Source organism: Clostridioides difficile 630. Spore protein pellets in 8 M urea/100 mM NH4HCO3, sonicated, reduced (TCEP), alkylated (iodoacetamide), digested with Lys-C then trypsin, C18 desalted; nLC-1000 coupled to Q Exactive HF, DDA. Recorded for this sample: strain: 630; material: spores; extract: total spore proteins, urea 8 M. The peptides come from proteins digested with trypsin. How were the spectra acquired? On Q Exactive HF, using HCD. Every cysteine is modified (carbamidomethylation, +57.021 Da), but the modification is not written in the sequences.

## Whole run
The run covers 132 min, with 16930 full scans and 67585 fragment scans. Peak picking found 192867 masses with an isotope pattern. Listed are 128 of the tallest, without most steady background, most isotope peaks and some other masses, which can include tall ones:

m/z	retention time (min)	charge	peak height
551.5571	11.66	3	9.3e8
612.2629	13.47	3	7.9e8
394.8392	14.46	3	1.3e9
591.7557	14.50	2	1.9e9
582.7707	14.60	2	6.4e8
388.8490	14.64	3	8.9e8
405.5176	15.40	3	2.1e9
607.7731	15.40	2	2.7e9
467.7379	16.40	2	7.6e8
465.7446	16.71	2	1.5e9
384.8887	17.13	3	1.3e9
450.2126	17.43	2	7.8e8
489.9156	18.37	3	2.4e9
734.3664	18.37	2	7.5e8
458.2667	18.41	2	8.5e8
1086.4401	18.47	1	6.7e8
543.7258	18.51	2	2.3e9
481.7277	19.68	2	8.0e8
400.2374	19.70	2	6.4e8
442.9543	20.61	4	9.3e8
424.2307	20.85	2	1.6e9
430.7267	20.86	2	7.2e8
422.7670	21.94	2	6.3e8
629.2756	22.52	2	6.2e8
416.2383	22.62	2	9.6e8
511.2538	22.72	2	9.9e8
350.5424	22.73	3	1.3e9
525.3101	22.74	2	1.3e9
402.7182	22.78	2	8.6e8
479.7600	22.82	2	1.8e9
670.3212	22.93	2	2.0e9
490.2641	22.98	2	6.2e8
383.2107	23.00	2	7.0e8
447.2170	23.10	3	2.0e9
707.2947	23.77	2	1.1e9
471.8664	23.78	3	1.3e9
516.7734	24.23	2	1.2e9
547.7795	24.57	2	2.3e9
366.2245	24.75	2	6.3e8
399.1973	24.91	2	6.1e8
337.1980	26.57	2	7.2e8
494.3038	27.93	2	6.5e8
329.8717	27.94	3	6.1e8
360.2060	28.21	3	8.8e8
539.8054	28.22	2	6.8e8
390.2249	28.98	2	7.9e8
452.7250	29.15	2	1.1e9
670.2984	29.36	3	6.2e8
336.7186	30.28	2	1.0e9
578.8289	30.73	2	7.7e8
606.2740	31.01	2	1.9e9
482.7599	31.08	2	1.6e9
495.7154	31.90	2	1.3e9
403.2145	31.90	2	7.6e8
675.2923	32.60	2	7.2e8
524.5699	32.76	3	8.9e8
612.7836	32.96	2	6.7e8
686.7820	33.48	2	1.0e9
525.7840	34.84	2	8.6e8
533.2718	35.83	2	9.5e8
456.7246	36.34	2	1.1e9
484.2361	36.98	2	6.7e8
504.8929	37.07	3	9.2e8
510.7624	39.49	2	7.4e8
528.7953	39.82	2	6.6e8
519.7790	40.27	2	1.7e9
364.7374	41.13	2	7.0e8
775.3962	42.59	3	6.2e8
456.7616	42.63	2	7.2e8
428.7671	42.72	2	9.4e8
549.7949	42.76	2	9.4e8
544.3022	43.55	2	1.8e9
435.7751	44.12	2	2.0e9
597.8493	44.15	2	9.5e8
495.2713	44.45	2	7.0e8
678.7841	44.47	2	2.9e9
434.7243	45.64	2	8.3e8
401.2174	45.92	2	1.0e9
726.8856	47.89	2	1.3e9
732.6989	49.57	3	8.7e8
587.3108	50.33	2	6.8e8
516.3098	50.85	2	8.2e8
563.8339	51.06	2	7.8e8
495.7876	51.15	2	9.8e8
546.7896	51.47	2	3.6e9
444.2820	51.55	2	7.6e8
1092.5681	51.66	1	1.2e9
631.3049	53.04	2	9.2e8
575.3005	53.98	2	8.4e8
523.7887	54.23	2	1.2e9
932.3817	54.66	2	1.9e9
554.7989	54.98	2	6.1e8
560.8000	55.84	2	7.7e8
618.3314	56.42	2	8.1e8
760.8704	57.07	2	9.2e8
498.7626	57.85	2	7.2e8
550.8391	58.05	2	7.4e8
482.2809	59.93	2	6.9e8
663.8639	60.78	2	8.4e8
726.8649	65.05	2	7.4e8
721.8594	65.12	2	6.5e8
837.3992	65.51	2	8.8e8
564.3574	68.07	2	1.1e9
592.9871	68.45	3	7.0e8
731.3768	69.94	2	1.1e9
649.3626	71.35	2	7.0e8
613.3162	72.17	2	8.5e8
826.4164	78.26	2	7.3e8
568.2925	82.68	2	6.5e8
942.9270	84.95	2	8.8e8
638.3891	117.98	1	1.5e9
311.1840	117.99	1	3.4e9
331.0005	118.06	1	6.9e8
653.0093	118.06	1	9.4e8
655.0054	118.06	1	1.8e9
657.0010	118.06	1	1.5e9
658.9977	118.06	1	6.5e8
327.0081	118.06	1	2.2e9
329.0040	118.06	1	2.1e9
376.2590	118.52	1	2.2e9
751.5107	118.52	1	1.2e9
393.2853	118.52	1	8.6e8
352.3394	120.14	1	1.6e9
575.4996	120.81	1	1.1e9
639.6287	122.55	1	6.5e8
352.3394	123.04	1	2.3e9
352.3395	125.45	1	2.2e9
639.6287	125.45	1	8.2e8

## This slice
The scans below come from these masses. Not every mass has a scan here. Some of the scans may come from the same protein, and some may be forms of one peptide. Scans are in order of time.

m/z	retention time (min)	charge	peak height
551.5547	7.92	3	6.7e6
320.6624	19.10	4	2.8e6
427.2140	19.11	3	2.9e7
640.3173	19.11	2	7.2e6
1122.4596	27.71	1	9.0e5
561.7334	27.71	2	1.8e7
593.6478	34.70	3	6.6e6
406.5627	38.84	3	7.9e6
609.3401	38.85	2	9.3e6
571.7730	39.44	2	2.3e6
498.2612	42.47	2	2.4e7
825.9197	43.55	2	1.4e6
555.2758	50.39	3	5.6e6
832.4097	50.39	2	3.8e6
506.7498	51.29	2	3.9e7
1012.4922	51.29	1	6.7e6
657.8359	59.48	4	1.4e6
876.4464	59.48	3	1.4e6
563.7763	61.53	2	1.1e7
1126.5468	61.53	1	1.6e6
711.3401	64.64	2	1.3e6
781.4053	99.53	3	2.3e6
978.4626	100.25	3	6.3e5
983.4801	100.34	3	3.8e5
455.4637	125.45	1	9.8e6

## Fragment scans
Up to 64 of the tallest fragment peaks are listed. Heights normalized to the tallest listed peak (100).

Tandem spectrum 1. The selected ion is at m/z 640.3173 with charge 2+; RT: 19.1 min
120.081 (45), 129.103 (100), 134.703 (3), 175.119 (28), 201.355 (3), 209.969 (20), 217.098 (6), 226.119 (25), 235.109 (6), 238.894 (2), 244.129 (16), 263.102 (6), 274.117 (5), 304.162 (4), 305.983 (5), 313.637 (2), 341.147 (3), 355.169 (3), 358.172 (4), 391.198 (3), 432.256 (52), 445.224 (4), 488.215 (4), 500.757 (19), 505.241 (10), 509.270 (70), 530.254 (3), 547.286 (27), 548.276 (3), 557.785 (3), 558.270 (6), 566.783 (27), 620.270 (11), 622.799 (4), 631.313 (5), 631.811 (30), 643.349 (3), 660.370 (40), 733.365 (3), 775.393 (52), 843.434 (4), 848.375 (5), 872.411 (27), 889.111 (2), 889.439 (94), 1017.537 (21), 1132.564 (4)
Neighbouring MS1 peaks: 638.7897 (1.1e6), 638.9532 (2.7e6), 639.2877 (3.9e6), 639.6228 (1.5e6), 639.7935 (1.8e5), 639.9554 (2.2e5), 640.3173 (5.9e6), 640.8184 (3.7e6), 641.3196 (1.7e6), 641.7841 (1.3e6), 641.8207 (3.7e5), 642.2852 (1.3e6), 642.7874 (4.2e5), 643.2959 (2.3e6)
Peak annotations:
120.081  imm F
175.119  y1
235.109  a2
244.129  internal DK
263.102  b2
304.162  y2
358.172  b6-H2O(2+)
391.198  b3
432.256  y3
445.224  y7(2+)
488.215  b4-NH3
500.757  y8-NH3(2+)
505.241  b4
509.270  y8(2+)
530.254  y4-NH3
547.286  y4
557.785  y9-H2O(2+)
558.270  y9-NH3(2+)
566.783  y9(2+)
620.270  b5
631.313  precursor-H2O(2+)
631.811  precursor-NH3(2+)
643.349  y5-NH3
660.370  y5
733.365  b6
775.393  y6
848.375  b7
872.411  y7-NH3
889.439  y7
1017.537  y8
1132.564  y9
Hits: {"FDKNDIDKER": "confident"}
Protein: Peptidase, M16 family (CD630_13200, Q18BI7)

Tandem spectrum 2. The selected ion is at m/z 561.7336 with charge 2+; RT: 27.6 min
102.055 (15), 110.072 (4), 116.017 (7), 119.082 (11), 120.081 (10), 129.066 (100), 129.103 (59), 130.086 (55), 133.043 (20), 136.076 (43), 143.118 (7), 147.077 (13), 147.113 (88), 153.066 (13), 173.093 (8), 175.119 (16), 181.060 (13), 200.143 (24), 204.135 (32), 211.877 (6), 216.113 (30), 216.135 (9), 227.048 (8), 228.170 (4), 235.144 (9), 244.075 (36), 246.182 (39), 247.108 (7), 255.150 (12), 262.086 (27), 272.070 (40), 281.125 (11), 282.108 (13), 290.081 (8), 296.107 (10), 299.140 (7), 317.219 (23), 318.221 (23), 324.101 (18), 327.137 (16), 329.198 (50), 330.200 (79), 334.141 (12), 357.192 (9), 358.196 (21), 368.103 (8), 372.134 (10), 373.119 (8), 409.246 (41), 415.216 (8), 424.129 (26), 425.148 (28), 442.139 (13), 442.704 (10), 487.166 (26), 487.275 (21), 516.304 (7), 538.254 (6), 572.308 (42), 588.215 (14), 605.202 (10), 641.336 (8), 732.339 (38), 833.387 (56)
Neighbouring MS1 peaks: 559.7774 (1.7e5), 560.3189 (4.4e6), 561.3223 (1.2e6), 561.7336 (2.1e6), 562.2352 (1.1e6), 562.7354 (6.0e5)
Peak annotations:
102.055  a1
129.103  y1-H2O
130.086  y1-NH3
133.043  imm C(cam)
136.076  imm Y
147.113  y1
228.170  y2-H2O
246.182  y2
262.086  a2
272.070  b2-H2O
290.081  b2
373.119  b3-H2O
409.246  y3
425.148  internal TCY
487.166  internal CYY
572.308  y4
588.215  internal TCYY
732.339  y5
833.387  y6
Hits: {"ECTCYYVK": "confident"}
Protein: Peptidase, M16 family (CD630_13200, Q18BI7)

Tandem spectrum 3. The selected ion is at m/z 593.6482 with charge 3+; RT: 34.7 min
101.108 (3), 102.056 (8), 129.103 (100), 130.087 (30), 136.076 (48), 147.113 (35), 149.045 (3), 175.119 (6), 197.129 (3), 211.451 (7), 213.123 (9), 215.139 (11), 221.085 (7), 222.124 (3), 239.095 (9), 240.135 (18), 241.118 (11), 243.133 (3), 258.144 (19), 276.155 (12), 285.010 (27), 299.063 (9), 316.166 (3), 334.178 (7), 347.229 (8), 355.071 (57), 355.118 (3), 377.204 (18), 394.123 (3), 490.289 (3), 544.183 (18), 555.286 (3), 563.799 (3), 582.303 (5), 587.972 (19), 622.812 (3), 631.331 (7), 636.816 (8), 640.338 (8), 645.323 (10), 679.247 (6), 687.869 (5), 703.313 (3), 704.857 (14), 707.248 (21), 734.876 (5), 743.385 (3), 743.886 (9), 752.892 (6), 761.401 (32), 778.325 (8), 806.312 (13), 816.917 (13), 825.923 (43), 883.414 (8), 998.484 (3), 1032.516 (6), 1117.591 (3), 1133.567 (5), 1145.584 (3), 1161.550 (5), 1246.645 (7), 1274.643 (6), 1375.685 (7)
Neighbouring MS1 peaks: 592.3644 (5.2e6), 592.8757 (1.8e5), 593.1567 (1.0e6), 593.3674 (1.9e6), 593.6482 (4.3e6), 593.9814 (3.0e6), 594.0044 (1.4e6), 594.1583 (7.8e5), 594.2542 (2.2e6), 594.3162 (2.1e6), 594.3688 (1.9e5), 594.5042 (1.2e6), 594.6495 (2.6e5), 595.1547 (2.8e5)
Peak annotations:
101.108  a1
102.056  imm E
129.103  y1-H2O
130.087  y1-NH3
136.076  imm Y
147.113  y1
197.129  internal LT-H2O
215.139  internal LT
240.135  b2-H2O
241.118  b2-NH3
243.133  internal EI
258.144  b2
276.155  y2
377.204  y3
490.289  y4
555.286  b9-NH3(2+)
563.799  b9(2+)
587.972  precursor-NH3(3+)
631.331  y10-H2O(2+)
636.816  b10-NH3(2+)
640.338  y10(2+)
645.323  b10(2+)
704.857  y11(2+)
743.385  b12-H2O(2+)
743.886  b12-NH3(2+)
752.892  y12-NH3(2+)
761.401  y12(2+)
816.917  b13(2+)
825.923  y13(2+)
Hits: {"KEIENIRENYLTEK": "confident"}
Protein: Peptidase, M16 family (CD630_13200, Q18BI7)

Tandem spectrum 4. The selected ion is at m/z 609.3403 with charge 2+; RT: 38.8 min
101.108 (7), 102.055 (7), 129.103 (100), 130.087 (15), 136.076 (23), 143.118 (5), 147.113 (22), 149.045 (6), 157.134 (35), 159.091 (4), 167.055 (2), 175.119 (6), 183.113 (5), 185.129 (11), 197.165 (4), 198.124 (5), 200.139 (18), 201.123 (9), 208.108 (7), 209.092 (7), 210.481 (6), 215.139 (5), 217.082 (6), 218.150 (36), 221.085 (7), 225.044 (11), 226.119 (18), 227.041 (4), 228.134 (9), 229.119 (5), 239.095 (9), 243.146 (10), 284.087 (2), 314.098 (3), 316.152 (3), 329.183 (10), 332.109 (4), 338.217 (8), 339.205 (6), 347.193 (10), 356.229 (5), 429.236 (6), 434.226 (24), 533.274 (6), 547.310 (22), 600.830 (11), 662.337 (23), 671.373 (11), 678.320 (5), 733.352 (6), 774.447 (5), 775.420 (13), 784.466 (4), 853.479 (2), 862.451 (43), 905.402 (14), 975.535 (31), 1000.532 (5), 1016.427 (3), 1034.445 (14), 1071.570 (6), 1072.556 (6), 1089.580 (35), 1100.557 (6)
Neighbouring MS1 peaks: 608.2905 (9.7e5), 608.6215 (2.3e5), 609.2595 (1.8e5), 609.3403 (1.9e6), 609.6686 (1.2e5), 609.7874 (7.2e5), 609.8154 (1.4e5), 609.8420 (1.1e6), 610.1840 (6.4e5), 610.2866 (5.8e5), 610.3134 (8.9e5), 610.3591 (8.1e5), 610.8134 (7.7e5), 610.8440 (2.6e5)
Peak annotations:
101.108  a1
102.055  imm E
129.103  y1-H2O
130.087  y1-NH3
147.113  y1
200.139  y2-H2O
201.123  y2-NH3
217.082  internal SE
218.150  y2
226.119  b2-NH3
228.134  internal NL
229.119  internal ID
243.146  b2
316.152  internal SID
329.183  y3-H2O
338.217  b3-H2O
339.205  b3-NH3
347.193  y3
356.229  b3
429.236  internal LSID
434.226  y4
547.310  y5
600.830  precursor-NH3(2+)
662.337  y6
671.373  b6
775.420  y7
853.479  b8-H2O
862.451  y8
975.535  y9
1000.532  b9
1071.570  b10
1072.556  y10-NH3
1089.580  y10
Hits: {"KNLSIDISEAK": "confident"}
Protein: Peptidase, M16 family (CD630_13200, Q18BI7)

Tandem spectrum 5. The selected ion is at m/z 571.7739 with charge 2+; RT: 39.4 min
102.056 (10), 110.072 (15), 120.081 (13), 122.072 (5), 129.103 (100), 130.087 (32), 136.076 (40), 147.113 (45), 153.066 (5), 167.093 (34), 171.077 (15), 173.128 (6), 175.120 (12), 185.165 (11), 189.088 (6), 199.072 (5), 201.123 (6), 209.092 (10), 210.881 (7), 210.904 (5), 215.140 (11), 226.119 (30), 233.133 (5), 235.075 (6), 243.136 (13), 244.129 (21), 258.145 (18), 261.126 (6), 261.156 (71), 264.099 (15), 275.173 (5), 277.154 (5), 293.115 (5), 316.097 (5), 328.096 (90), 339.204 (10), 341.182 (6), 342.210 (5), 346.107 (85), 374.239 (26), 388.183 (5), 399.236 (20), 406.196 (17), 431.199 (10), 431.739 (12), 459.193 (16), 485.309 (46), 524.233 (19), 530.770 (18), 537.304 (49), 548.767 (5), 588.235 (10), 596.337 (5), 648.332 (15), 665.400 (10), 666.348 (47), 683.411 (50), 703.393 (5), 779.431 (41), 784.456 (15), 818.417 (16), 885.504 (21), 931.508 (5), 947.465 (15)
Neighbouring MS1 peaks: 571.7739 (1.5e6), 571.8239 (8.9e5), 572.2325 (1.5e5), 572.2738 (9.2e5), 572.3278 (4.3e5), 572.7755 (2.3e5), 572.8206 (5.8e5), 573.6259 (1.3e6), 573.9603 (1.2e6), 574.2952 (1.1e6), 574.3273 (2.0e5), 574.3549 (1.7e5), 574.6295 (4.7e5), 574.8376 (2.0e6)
Peak annotations:
102.056  a1
129.103  y1-H2O
130.087  y1-NH3
136.076  imm Y
147.113  y1
189.088  a2
199.072  b2-H2O
215.140  internal LE-CO
233.133  internal M(ox)L-CO
235.075  internal SM(ox)
243.136  internal LE
244.129  y2-NH3
261.126  internal M(ox)L
261.156  y2
277.154  internal YL
293.115  internal EY
346.107  b3-H2O
374.239  y3
406.196  internal LEY
459.193  b4-H2O
537.304  y4
588.235  b5-H2O
648.332  y5-H2O
666.348  y5
779.431  y6
Hits: {"ESM(ox)LEYLNK": "confident"}
Protein: Peptidase, M16 family (CD630_13200, Q18BI7)
Further peaks fit a co-eluting peptide: SGITTPTPIQK, 2+, precursor 571.82. Ions: b3 258.145, y2 275.173, y4 485.309, y6 683.411, y7 784.456, y8 885.504

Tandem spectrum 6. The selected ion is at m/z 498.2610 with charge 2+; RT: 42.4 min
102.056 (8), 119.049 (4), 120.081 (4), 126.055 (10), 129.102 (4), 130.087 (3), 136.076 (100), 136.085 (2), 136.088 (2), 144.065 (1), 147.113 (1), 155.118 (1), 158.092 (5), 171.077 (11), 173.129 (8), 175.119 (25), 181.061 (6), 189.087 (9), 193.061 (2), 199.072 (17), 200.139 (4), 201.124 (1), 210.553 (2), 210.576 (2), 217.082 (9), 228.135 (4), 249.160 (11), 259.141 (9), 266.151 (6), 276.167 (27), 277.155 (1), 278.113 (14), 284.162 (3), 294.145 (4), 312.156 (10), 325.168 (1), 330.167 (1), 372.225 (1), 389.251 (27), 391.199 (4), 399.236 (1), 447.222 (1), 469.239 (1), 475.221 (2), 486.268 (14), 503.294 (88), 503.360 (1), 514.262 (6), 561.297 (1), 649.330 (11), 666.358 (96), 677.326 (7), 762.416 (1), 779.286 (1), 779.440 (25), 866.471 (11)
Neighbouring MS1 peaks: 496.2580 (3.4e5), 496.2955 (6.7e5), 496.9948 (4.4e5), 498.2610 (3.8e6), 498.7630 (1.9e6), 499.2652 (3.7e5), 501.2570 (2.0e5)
Peak annotations:
102.056  a1
136.076  imm Y
158.092  y1-NH3
173.129  internal SL-CO
175.119  y1
189.087  a2
199.072  b2-H2O
200.139  internal NI-CO
201.124  internal SL
217.082  b2
228.135  internal NI
249.160  internal LY-CO
259.141  y2-NH3
276.167  y2
277.155  internal LY
278.113  internal YN
312.156  b3-H2O
325.168  y5-NH3(2+)
330.167  b3
372.225  y3-NH3
389.251  y3
391.199  internal LYN
475.221  b4-H2O
486.268  y4-NH3
503.294  y4
649.330  y5-NH3
666.358  y5
762.416  y6-NH3
779.440  y6
866.471  y7
Hits: {"ESLYNITR": "confident"}
Protein: Peptidase, M16 family (CD630_13200, Q18BI7)

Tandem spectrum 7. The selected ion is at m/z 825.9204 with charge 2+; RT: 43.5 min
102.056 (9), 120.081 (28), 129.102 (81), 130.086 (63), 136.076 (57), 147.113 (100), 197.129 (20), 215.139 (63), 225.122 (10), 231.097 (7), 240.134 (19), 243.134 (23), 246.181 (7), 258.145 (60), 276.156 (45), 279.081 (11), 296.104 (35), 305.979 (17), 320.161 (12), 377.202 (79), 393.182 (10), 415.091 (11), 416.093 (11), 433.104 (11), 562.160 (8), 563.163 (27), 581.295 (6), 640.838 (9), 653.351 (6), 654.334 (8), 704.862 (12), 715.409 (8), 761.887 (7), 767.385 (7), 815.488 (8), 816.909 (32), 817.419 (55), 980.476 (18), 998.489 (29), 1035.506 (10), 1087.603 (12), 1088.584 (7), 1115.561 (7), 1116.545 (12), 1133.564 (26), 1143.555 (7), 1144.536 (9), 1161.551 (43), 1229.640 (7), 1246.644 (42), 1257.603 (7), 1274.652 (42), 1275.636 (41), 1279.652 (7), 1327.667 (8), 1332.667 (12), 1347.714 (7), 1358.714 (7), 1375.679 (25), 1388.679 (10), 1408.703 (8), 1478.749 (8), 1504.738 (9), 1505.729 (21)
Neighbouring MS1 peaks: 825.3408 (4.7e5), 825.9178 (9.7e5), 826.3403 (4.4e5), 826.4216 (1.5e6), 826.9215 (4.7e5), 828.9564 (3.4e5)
Compared with scan 3, the neutral mass is about 128.10 Da lighter. The peaks in common include scan 3's y1, y2, y3 and y11(2+).
Peak annotations:
102.056  a1
129.102  y1-H2O
130.086  y1-NH3
136.076  imm Y
147.113  y1
215.139  a2
225.122  b2-H2O
231.097  internal TE
243.134  b2
258.145  y2-H2O
276.156  y2
377.202  y3
581.295  b5-H2O
653.351  y5
704.862  y11(2+)
767.385  y6
816.909  precursor-H2O(2+)
817.419  precursor-NH3(2+)
980.476  b8-H2O
998.489  b8
1035.506  y8-NH3
1133.564  a9
1143.555  b9-H2O
1144.536  b9-NH3
1161.551  b9
1246.644  a10
1257.603  b10-NH3
1274.652  b10
1279.652  y10
1375.679  b11
1408.703  y11
1504.738  b12
Hits: {"EIENIRENYLTEK": "confident"}
Protein: Peptidase, M16 family (CD630_13200, Q18BI7)

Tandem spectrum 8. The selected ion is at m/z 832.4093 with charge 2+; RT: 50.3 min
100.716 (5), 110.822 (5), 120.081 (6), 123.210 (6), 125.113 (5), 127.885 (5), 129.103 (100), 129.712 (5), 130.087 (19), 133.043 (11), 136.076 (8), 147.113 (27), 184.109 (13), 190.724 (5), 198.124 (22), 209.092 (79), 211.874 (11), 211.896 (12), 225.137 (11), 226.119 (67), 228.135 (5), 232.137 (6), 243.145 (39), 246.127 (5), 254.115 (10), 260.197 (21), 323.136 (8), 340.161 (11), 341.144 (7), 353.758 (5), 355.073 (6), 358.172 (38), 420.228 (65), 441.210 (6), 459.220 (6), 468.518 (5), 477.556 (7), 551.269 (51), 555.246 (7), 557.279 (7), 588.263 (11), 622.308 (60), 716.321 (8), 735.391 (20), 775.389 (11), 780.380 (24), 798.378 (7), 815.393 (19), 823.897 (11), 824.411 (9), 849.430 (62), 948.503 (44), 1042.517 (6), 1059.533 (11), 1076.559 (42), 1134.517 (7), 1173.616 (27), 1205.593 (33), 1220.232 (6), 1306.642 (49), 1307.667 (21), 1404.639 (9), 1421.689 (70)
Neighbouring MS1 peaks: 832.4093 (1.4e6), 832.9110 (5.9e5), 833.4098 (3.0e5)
Peak annotations:
129.103  y1-H2O
130.087  y1-NH3
133.043  imm C(cam)
147.113  y1
225.137  b2-H2O
226.119  b2-NH3
228.135  internal QV
243.145  b2
260.197  y2
340.161  b3-H2O
341.144  b3-NH3
358.172  b3
420.228  y3
441.210  b4-H2O
459.220  b4
551.269  y4
557.279  b10(2+)
588.263  b5
622.308  y5
716.321  b6
735.391  y6
775.389  y13(2+)
815.393  b7
823.897  precursor-NH3(2+)
849.430  y7
948.503  y8
1042.517  b9
1059.533  y9-NH3
1076.559  y9
1205.593  y10
1306.642  y11
1404.639  b12
1421.689  y12
Hits: {"NKDTEQVNLAMCLK": "confident"}
Protein: Peptidase, M16 family (CD630_13200, Q18BI7)

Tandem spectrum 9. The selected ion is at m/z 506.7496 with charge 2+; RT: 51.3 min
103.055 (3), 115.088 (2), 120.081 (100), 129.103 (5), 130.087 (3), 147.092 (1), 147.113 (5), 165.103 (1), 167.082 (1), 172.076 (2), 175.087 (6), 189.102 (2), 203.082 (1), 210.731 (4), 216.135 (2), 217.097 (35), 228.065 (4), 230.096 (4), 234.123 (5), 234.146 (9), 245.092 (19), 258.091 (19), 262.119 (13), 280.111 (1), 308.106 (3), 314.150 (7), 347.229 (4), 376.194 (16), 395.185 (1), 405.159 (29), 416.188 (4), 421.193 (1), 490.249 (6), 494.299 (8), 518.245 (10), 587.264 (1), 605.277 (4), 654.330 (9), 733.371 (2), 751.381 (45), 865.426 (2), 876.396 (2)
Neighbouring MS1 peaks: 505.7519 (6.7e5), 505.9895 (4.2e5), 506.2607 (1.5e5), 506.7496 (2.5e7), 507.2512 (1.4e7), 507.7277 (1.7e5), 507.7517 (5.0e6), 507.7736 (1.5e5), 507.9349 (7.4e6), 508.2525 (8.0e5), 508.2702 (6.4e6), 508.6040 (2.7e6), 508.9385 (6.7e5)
Peak annotations:
120.081  imm F
129.103  y1-H2O
130.087  y1-NH3
147.113  y1
216.135  y2-H2O
230.096  internal PC-CO
234.123  a2
234.146  y2
245.092  b2-NH3
258.091  internal PC
262.119  b2
280.111  internal CF-CO
308.106  internal CF
347.229  y3
376.194  y6(2+)
405.159  internal PCF
421.193  internal CFI
494.299  y4
518.245  internal PCFI
605.277  internal PCFIS
654.330  y5
733.371  y6-H2O
751.381  y6
865.426  y7
Hits: {"FNPCFISK": "confident"}
Protein: Peptidase, M16 family (CD630_13200, Q18BI7)

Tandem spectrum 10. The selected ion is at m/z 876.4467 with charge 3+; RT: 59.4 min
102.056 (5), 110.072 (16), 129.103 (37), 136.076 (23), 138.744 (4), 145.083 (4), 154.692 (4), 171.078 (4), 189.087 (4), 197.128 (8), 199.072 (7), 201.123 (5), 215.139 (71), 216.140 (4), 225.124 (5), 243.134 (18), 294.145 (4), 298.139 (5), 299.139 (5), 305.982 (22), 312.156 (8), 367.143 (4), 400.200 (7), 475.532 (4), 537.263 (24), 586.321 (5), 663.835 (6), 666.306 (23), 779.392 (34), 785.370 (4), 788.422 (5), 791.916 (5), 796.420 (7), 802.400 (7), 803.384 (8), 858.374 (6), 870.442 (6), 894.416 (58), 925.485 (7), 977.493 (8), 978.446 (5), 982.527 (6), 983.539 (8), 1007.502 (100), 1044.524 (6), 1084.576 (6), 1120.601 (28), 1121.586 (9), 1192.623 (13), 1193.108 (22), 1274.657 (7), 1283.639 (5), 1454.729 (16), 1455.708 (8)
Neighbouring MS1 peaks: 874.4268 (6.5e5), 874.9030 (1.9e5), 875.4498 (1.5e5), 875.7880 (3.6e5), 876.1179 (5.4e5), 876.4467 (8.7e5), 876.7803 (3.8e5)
Peak annotations:
102.056  a1
136.076  imm Y
171.078  internal ST-H2O
189.087  internal ST
201.123  internal IS
215.139  a2
225.124  b2-H2O
243.134  b2
312.156  b3-H2O
537.263  y5
663.835  b12-NH3(2+)
666.306  y6
779.392  y7
785.370  b7-H2O
791.916  y14(2+)
803.384  b7
870.442  precursor-NH3(3+)
894.416  y8
1007.502  y9
1044.524  b9
1084.576  y19(2+)
1120.601  y10
1192.623  y21(2+)
1283.639  y11
1454.729  y13
Hits: {"EISESKEQLKGNYILDLESTSSR isolated at M+1": "confident"}
Protein: Peptidase, M16 family (CD630_13200, Q18BI7)

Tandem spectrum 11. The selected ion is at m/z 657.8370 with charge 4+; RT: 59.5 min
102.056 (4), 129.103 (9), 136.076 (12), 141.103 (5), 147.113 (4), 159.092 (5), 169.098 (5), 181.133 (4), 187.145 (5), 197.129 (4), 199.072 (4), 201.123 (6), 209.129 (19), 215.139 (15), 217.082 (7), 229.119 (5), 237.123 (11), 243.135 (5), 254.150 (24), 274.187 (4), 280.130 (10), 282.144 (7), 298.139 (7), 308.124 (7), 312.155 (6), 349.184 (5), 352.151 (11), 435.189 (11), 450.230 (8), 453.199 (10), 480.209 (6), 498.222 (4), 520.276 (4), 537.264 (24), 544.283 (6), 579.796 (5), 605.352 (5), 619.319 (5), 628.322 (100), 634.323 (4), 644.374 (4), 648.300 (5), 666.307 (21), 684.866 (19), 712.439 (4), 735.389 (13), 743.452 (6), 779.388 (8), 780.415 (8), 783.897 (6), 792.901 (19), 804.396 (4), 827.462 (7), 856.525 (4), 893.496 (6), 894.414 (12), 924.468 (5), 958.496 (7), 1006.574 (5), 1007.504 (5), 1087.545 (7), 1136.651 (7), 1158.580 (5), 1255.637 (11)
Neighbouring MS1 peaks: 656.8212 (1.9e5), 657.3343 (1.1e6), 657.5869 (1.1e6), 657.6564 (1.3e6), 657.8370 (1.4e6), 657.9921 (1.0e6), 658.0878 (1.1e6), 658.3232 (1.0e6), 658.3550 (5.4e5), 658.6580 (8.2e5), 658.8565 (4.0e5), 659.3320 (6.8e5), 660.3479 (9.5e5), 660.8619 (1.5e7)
Peak annotations:
102.056  a1
136.076  imm Y
215.139  a2
243.135  b2
312.155  b3-H2O
349.184  y3
450.230  y4
537.264  y5
648.300  y6-H2O
666.307  y6
779.388  y7
894.414  y8
924.468  b16(2+)
1007.504  y9
Hits: {"EISESKEQLKGNYILDLESTSSR isolated at M+2": "fairly confident"}
Protein: Peptidase, M16 family (CD630_13200, Q18BI7)

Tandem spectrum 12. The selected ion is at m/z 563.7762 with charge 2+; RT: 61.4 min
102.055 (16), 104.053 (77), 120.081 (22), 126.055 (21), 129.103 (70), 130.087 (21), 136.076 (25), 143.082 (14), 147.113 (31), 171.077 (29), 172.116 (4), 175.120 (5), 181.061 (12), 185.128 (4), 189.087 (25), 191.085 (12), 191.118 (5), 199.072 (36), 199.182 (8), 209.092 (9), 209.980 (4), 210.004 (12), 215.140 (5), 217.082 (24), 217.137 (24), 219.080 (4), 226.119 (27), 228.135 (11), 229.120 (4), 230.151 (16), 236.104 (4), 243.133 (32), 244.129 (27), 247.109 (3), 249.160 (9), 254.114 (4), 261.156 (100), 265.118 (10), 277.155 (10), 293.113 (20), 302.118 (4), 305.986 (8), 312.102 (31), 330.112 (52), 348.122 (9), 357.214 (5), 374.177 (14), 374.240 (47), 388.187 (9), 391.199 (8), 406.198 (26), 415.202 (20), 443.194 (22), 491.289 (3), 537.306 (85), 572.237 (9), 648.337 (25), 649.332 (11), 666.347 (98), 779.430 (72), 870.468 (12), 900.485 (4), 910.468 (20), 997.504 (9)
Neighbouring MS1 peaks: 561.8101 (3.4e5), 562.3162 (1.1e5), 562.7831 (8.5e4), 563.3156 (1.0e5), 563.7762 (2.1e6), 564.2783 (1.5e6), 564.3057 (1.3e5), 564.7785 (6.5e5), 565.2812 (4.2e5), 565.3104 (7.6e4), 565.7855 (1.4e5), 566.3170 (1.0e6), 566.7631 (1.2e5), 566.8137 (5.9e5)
Against scan 5, the neutral mass is about 16.00 Da lighter. The peaks in common include scan 5's y1, y2, y3, y4, y5 and y6.
Peak annotations:
102.055  a1
104.053  imm M
129.103  y1-H2O
130.087  y1-NH3
136.076  imm Y
147.113  y1
189.087  a2
191.085  internal SM-CO
199.072  b2-H2O
215.140  internal LE-CO
217.082  b2
219.080  internal SM
228.135  internal LN
243.133  internal LE
244.129  y2-NH3
249.160  internal YL-CO
261.156  y2
265.118  internal EY-CO
277.155  internal YL
293.113  internal EY
330.112  b3-H2O
348.122  b3
357.214  y3-NH3
374.177  internal MLE
374.240  y3
388.187  internal LEY-H2O
391.199  internal YLN
406.198  internal LEY
443.194  b4-H2O
537.306  y4
572.237  b5-H2O
648.337  y5-H2O
666.347  y5
779.430  y6
910.468  y7
997.504  y8
Hits: {"ESMLEYLNK": "confident"}
Protein: Peptidase, M16 family (CD630_13200, Q18BI7)

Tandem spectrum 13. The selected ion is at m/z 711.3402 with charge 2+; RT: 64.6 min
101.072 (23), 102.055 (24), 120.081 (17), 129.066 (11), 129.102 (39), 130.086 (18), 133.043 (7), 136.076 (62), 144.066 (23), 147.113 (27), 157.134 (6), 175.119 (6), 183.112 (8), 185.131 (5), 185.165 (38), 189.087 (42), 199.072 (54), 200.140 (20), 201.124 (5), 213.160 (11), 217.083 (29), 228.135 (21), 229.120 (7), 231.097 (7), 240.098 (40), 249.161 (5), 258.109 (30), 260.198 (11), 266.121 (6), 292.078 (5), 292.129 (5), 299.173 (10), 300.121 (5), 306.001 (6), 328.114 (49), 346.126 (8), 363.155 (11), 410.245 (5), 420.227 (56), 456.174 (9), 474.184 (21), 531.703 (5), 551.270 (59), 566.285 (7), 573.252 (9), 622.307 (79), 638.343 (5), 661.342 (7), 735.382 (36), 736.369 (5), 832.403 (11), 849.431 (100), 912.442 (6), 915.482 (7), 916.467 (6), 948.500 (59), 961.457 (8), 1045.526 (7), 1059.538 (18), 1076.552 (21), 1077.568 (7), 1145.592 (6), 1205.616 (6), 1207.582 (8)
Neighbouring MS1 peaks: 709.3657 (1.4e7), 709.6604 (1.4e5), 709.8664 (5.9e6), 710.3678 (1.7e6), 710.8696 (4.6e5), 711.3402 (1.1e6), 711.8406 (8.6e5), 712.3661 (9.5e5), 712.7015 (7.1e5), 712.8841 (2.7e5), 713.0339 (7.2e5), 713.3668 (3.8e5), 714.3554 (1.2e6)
Relative to scan 8, this peptide measures about 242.14 Da lighter. The peaks in common include that scan's y3, y4, y5, y6, y7, y8, y9 and y10. Shifted by that mass: scan 8's b4 to 217.083 (b2 here), b5 to 346.126 (b3 here), b6 to 474.184 (b4 here), b7 to 573.252 (b5 here).
Peak annotations:
101.072  imm Q
102.055  imm E
129.102  y1-H2O
130.086  y1-NH3
133.043  imm C(cam)
147.113  y1
189.087  a2
199.072  b2-H2O
200.140  internal QV-CO
217.083  b2
228.135  internal QV
231.097  internal TE
240.098  internal EQ-H2O
258.109  internal EQ
260.198  y2
292.078  internal MC
299.173  internal NLA
328.114  b3-H2O
346.126  b3
420.227  y3
456.174  b4-H2O
474.184  b4
551.270  y4
573.252  b5
622.307  y5
735.382  y6
832.403  y7-NH3
849.431  y7
948.500  y8
1059.538  y9-NH3
1076.552  y9
1205.616  y10
Hits: {"DTEQVNLAMCLK": "confident"}
Protein: Peptidase, M16 family (CD630_13200, Q18BI7)

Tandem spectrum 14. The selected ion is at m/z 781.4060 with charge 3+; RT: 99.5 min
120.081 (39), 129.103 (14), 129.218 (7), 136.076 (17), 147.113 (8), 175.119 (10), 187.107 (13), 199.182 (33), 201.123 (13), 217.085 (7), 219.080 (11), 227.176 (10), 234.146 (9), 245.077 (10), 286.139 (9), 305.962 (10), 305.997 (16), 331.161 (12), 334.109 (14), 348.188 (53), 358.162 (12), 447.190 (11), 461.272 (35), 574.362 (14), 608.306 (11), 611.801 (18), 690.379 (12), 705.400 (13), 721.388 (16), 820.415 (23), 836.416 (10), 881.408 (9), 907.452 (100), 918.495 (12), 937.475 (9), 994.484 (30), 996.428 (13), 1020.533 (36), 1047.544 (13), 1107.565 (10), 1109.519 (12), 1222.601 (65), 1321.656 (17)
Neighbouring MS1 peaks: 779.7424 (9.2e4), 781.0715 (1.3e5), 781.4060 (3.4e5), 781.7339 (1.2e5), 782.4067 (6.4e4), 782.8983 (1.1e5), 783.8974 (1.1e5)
Peak annotations:
129.103  y1-H2O
147.113  y1
199.182  a2
201.123  internal LS
227.176  b2
234.146  y2
245.077  internal DE
286.139  internal GID
331.161  y3-NH3
334.109  internal SDM
348.188  y3
358.162  internal IDE
447.190  internal LSDM
461.272  y4
574.362  y5
608.306  b5
611.801  b11(2+)
705.400  y6
721.388  b6
820.415  y7
836.416  b7
907.452  y8
937.475  b8
994.484  b9
1020.533  y9
1107.565  b10
1222.601  b11
1321.656  b12
Hits: {"LIDEHIDTGIDVLSDMILNSK isolated at M+1": "confident"}
Protein: Peptidase, M16 family (CD630_13200, Q18BI7)

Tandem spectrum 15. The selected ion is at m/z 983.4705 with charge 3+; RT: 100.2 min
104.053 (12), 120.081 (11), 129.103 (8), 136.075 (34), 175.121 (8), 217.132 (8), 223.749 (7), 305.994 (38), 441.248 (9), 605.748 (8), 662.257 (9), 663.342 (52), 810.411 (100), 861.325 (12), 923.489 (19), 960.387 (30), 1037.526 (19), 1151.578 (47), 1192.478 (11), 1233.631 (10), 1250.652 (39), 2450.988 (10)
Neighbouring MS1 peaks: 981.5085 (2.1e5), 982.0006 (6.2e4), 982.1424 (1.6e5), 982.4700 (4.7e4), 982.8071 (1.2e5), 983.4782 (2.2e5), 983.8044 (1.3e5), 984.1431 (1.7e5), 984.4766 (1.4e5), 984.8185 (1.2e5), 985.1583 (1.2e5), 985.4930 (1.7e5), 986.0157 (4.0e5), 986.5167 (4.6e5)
Peak annotations:
104.053  imm M
120.081  imm F
136.075  imm Y
175.121  y1
441.248  internal VNNI
663.342  y7
810.411  y8
923.489  y9
1037.526  y10
1151.578  y11
1233.631  y12-NH3
1250.652  y12
Hits: {"GIPFENDEEVYSM(ox)AVVNNIFGGSISSR isolated at M+1": "fairly confident"}
Protein: Peptidase, M16 family (CD630_13200, Q18BI7)

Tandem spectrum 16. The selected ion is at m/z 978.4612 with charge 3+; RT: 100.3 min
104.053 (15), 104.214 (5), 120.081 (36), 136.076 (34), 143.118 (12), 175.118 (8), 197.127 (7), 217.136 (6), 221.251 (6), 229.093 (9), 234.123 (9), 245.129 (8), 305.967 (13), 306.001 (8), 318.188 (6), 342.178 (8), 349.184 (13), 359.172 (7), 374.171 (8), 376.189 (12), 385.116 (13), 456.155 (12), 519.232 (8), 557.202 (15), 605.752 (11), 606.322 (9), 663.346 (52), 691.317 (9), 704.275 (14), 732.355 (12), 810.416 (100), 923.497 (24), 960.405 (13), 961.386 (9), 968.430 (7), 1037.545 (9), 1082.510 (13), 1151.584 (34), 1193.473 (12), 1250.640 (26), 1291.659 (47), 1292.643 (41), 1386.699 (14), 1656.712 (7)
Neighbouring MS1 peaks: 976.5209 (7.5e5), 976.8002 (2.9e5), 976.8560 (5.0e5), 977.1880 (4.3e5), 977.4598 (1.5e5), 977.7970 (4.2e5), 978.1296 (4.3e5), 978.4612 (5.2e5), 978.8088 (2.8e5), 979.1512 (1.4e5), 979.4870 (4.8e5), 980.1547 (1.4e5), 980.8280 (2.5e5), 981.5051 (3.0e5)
Peak annotations:
104.053  imm M
120.081  imm F
136.076  imm Y
143.118  a2
175.118  y1
229.093  internal NN
245.129  y2-NH3
342.178  internal NNI
349.184  y3
374.171  internal PFE
606.322  y6
663.346  y7
810.416  y8
923.497  y9
1037.545  y10
1151.584  y11
1250.640  y12
Hits: {"GIPFEN(deam)DEEVYSMAVVNNIFGGSISSR isolated at M+1": "leaning", "GIPFENDEEVYSMAVVNNIFGGSISSR isolated at M+2": "doubtful"}
Either deamidation, or the instrument picked a heavier isotope.
Protein: Peptidase, M16 family (CD630_13200, Q18BI7)

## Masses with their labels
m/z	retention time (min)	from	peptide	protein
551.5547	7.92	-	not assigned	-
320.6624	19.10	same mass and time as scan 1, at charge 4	FDKNDIDKER	Peptidase, M16 family (Q18BI7)
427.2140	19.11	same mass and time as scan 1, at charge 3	FDKNDIDKER	Peptidase, M16 family (Q18BI7)
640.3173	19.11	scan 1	FDKNDIDKER	Peptidase, M16 family (Q18BI7)
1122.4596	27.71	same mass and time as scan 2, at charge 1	ECTCYYVK	Peptidase, M16 family (Q18BI7)
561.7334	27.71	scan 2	ECTCYYVK	Peptidase, M16 family (Q18BI7)
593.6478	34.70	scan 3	KEIENIRENYLTEK	Peptidase, M16 family (Q18BI7)
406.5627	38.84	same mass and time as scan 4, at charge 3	KNLSIDISEAK	Peptidase, M16 family (Q18BI7)
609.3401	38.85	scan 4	KNLSIDISEAK	Peptidase, M16 family (Q18BI7)
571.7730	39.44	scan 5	ESM(ox)LEYLNK	Peptidase, M16 family (Q18BI7)
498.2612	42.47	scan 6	ESLYNITR	Peptidase, M16 family (Q18BI7)
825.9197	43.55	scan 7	EIENIRENYLTEK	Peptidase, M16 family (Q18BI7)
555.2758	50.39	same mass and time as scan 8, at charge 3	NKDTEQVNLAMCLK	Peptidase, M16 family (Q18BI7)
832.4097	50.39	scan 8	NKDTEQVNLAMCLK	Peptidase, M16 family (Q18BI7)
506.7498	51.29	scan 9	FNPCFISK	Peptidase, M16 family (Q18BI7)
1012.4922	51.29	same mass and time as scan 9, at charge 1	FNPCFISK	Peptidase, M16 family (Q18BI7)
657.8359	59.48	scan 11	EISESKEQLKGNYILDLESTSSR isolated at M+2	Peptidase, M16 family (Q18BI7)
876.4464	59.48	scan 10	EISESKEQLKGNYILDLESTSSR isolated at M+1	Peptidase, M16 family (Q18BI7)
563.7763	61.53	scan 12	ESMLEYLNK	Peptidase, M16 family (Q18BI7)
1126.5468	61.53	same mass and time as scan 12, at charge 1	ESMLEYLNK	Peptidase, M16 family (Q18BI7)
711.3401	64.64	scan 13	DTEQVNLAMCLK	Peptidase, M16 family (Q18BI7)
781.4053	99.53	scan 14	LIDEHIDTGIDVLSDMILNSK isolated at M+1	Peptidase, M16 family (Q18BI7)
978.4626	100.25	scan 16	GIPFEN(deam)DEEVYSMAVVNNIFGGSISSR isolated at M+1 (uncertain)	Peptidase, M16 family (Q18BI7)
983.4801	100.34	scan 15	GIPFENDEEVYSM(ox)AVVNNIFGGSISSR isolated at M+1	Peptidase, M16 family (Q18BI7)
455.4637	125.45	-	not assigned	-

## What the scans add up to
- Scans 1, 2, 3, 4, 5, 6, 7, 8, 9, 10, 11, 12, 13, 14, 15 and 16: 13 peptides of Peptidase, M16 family (CD630_13200, Q18BI7). These scans cover residues 82-120, 161-177, 211-270 and 318-354 of its 415 residues.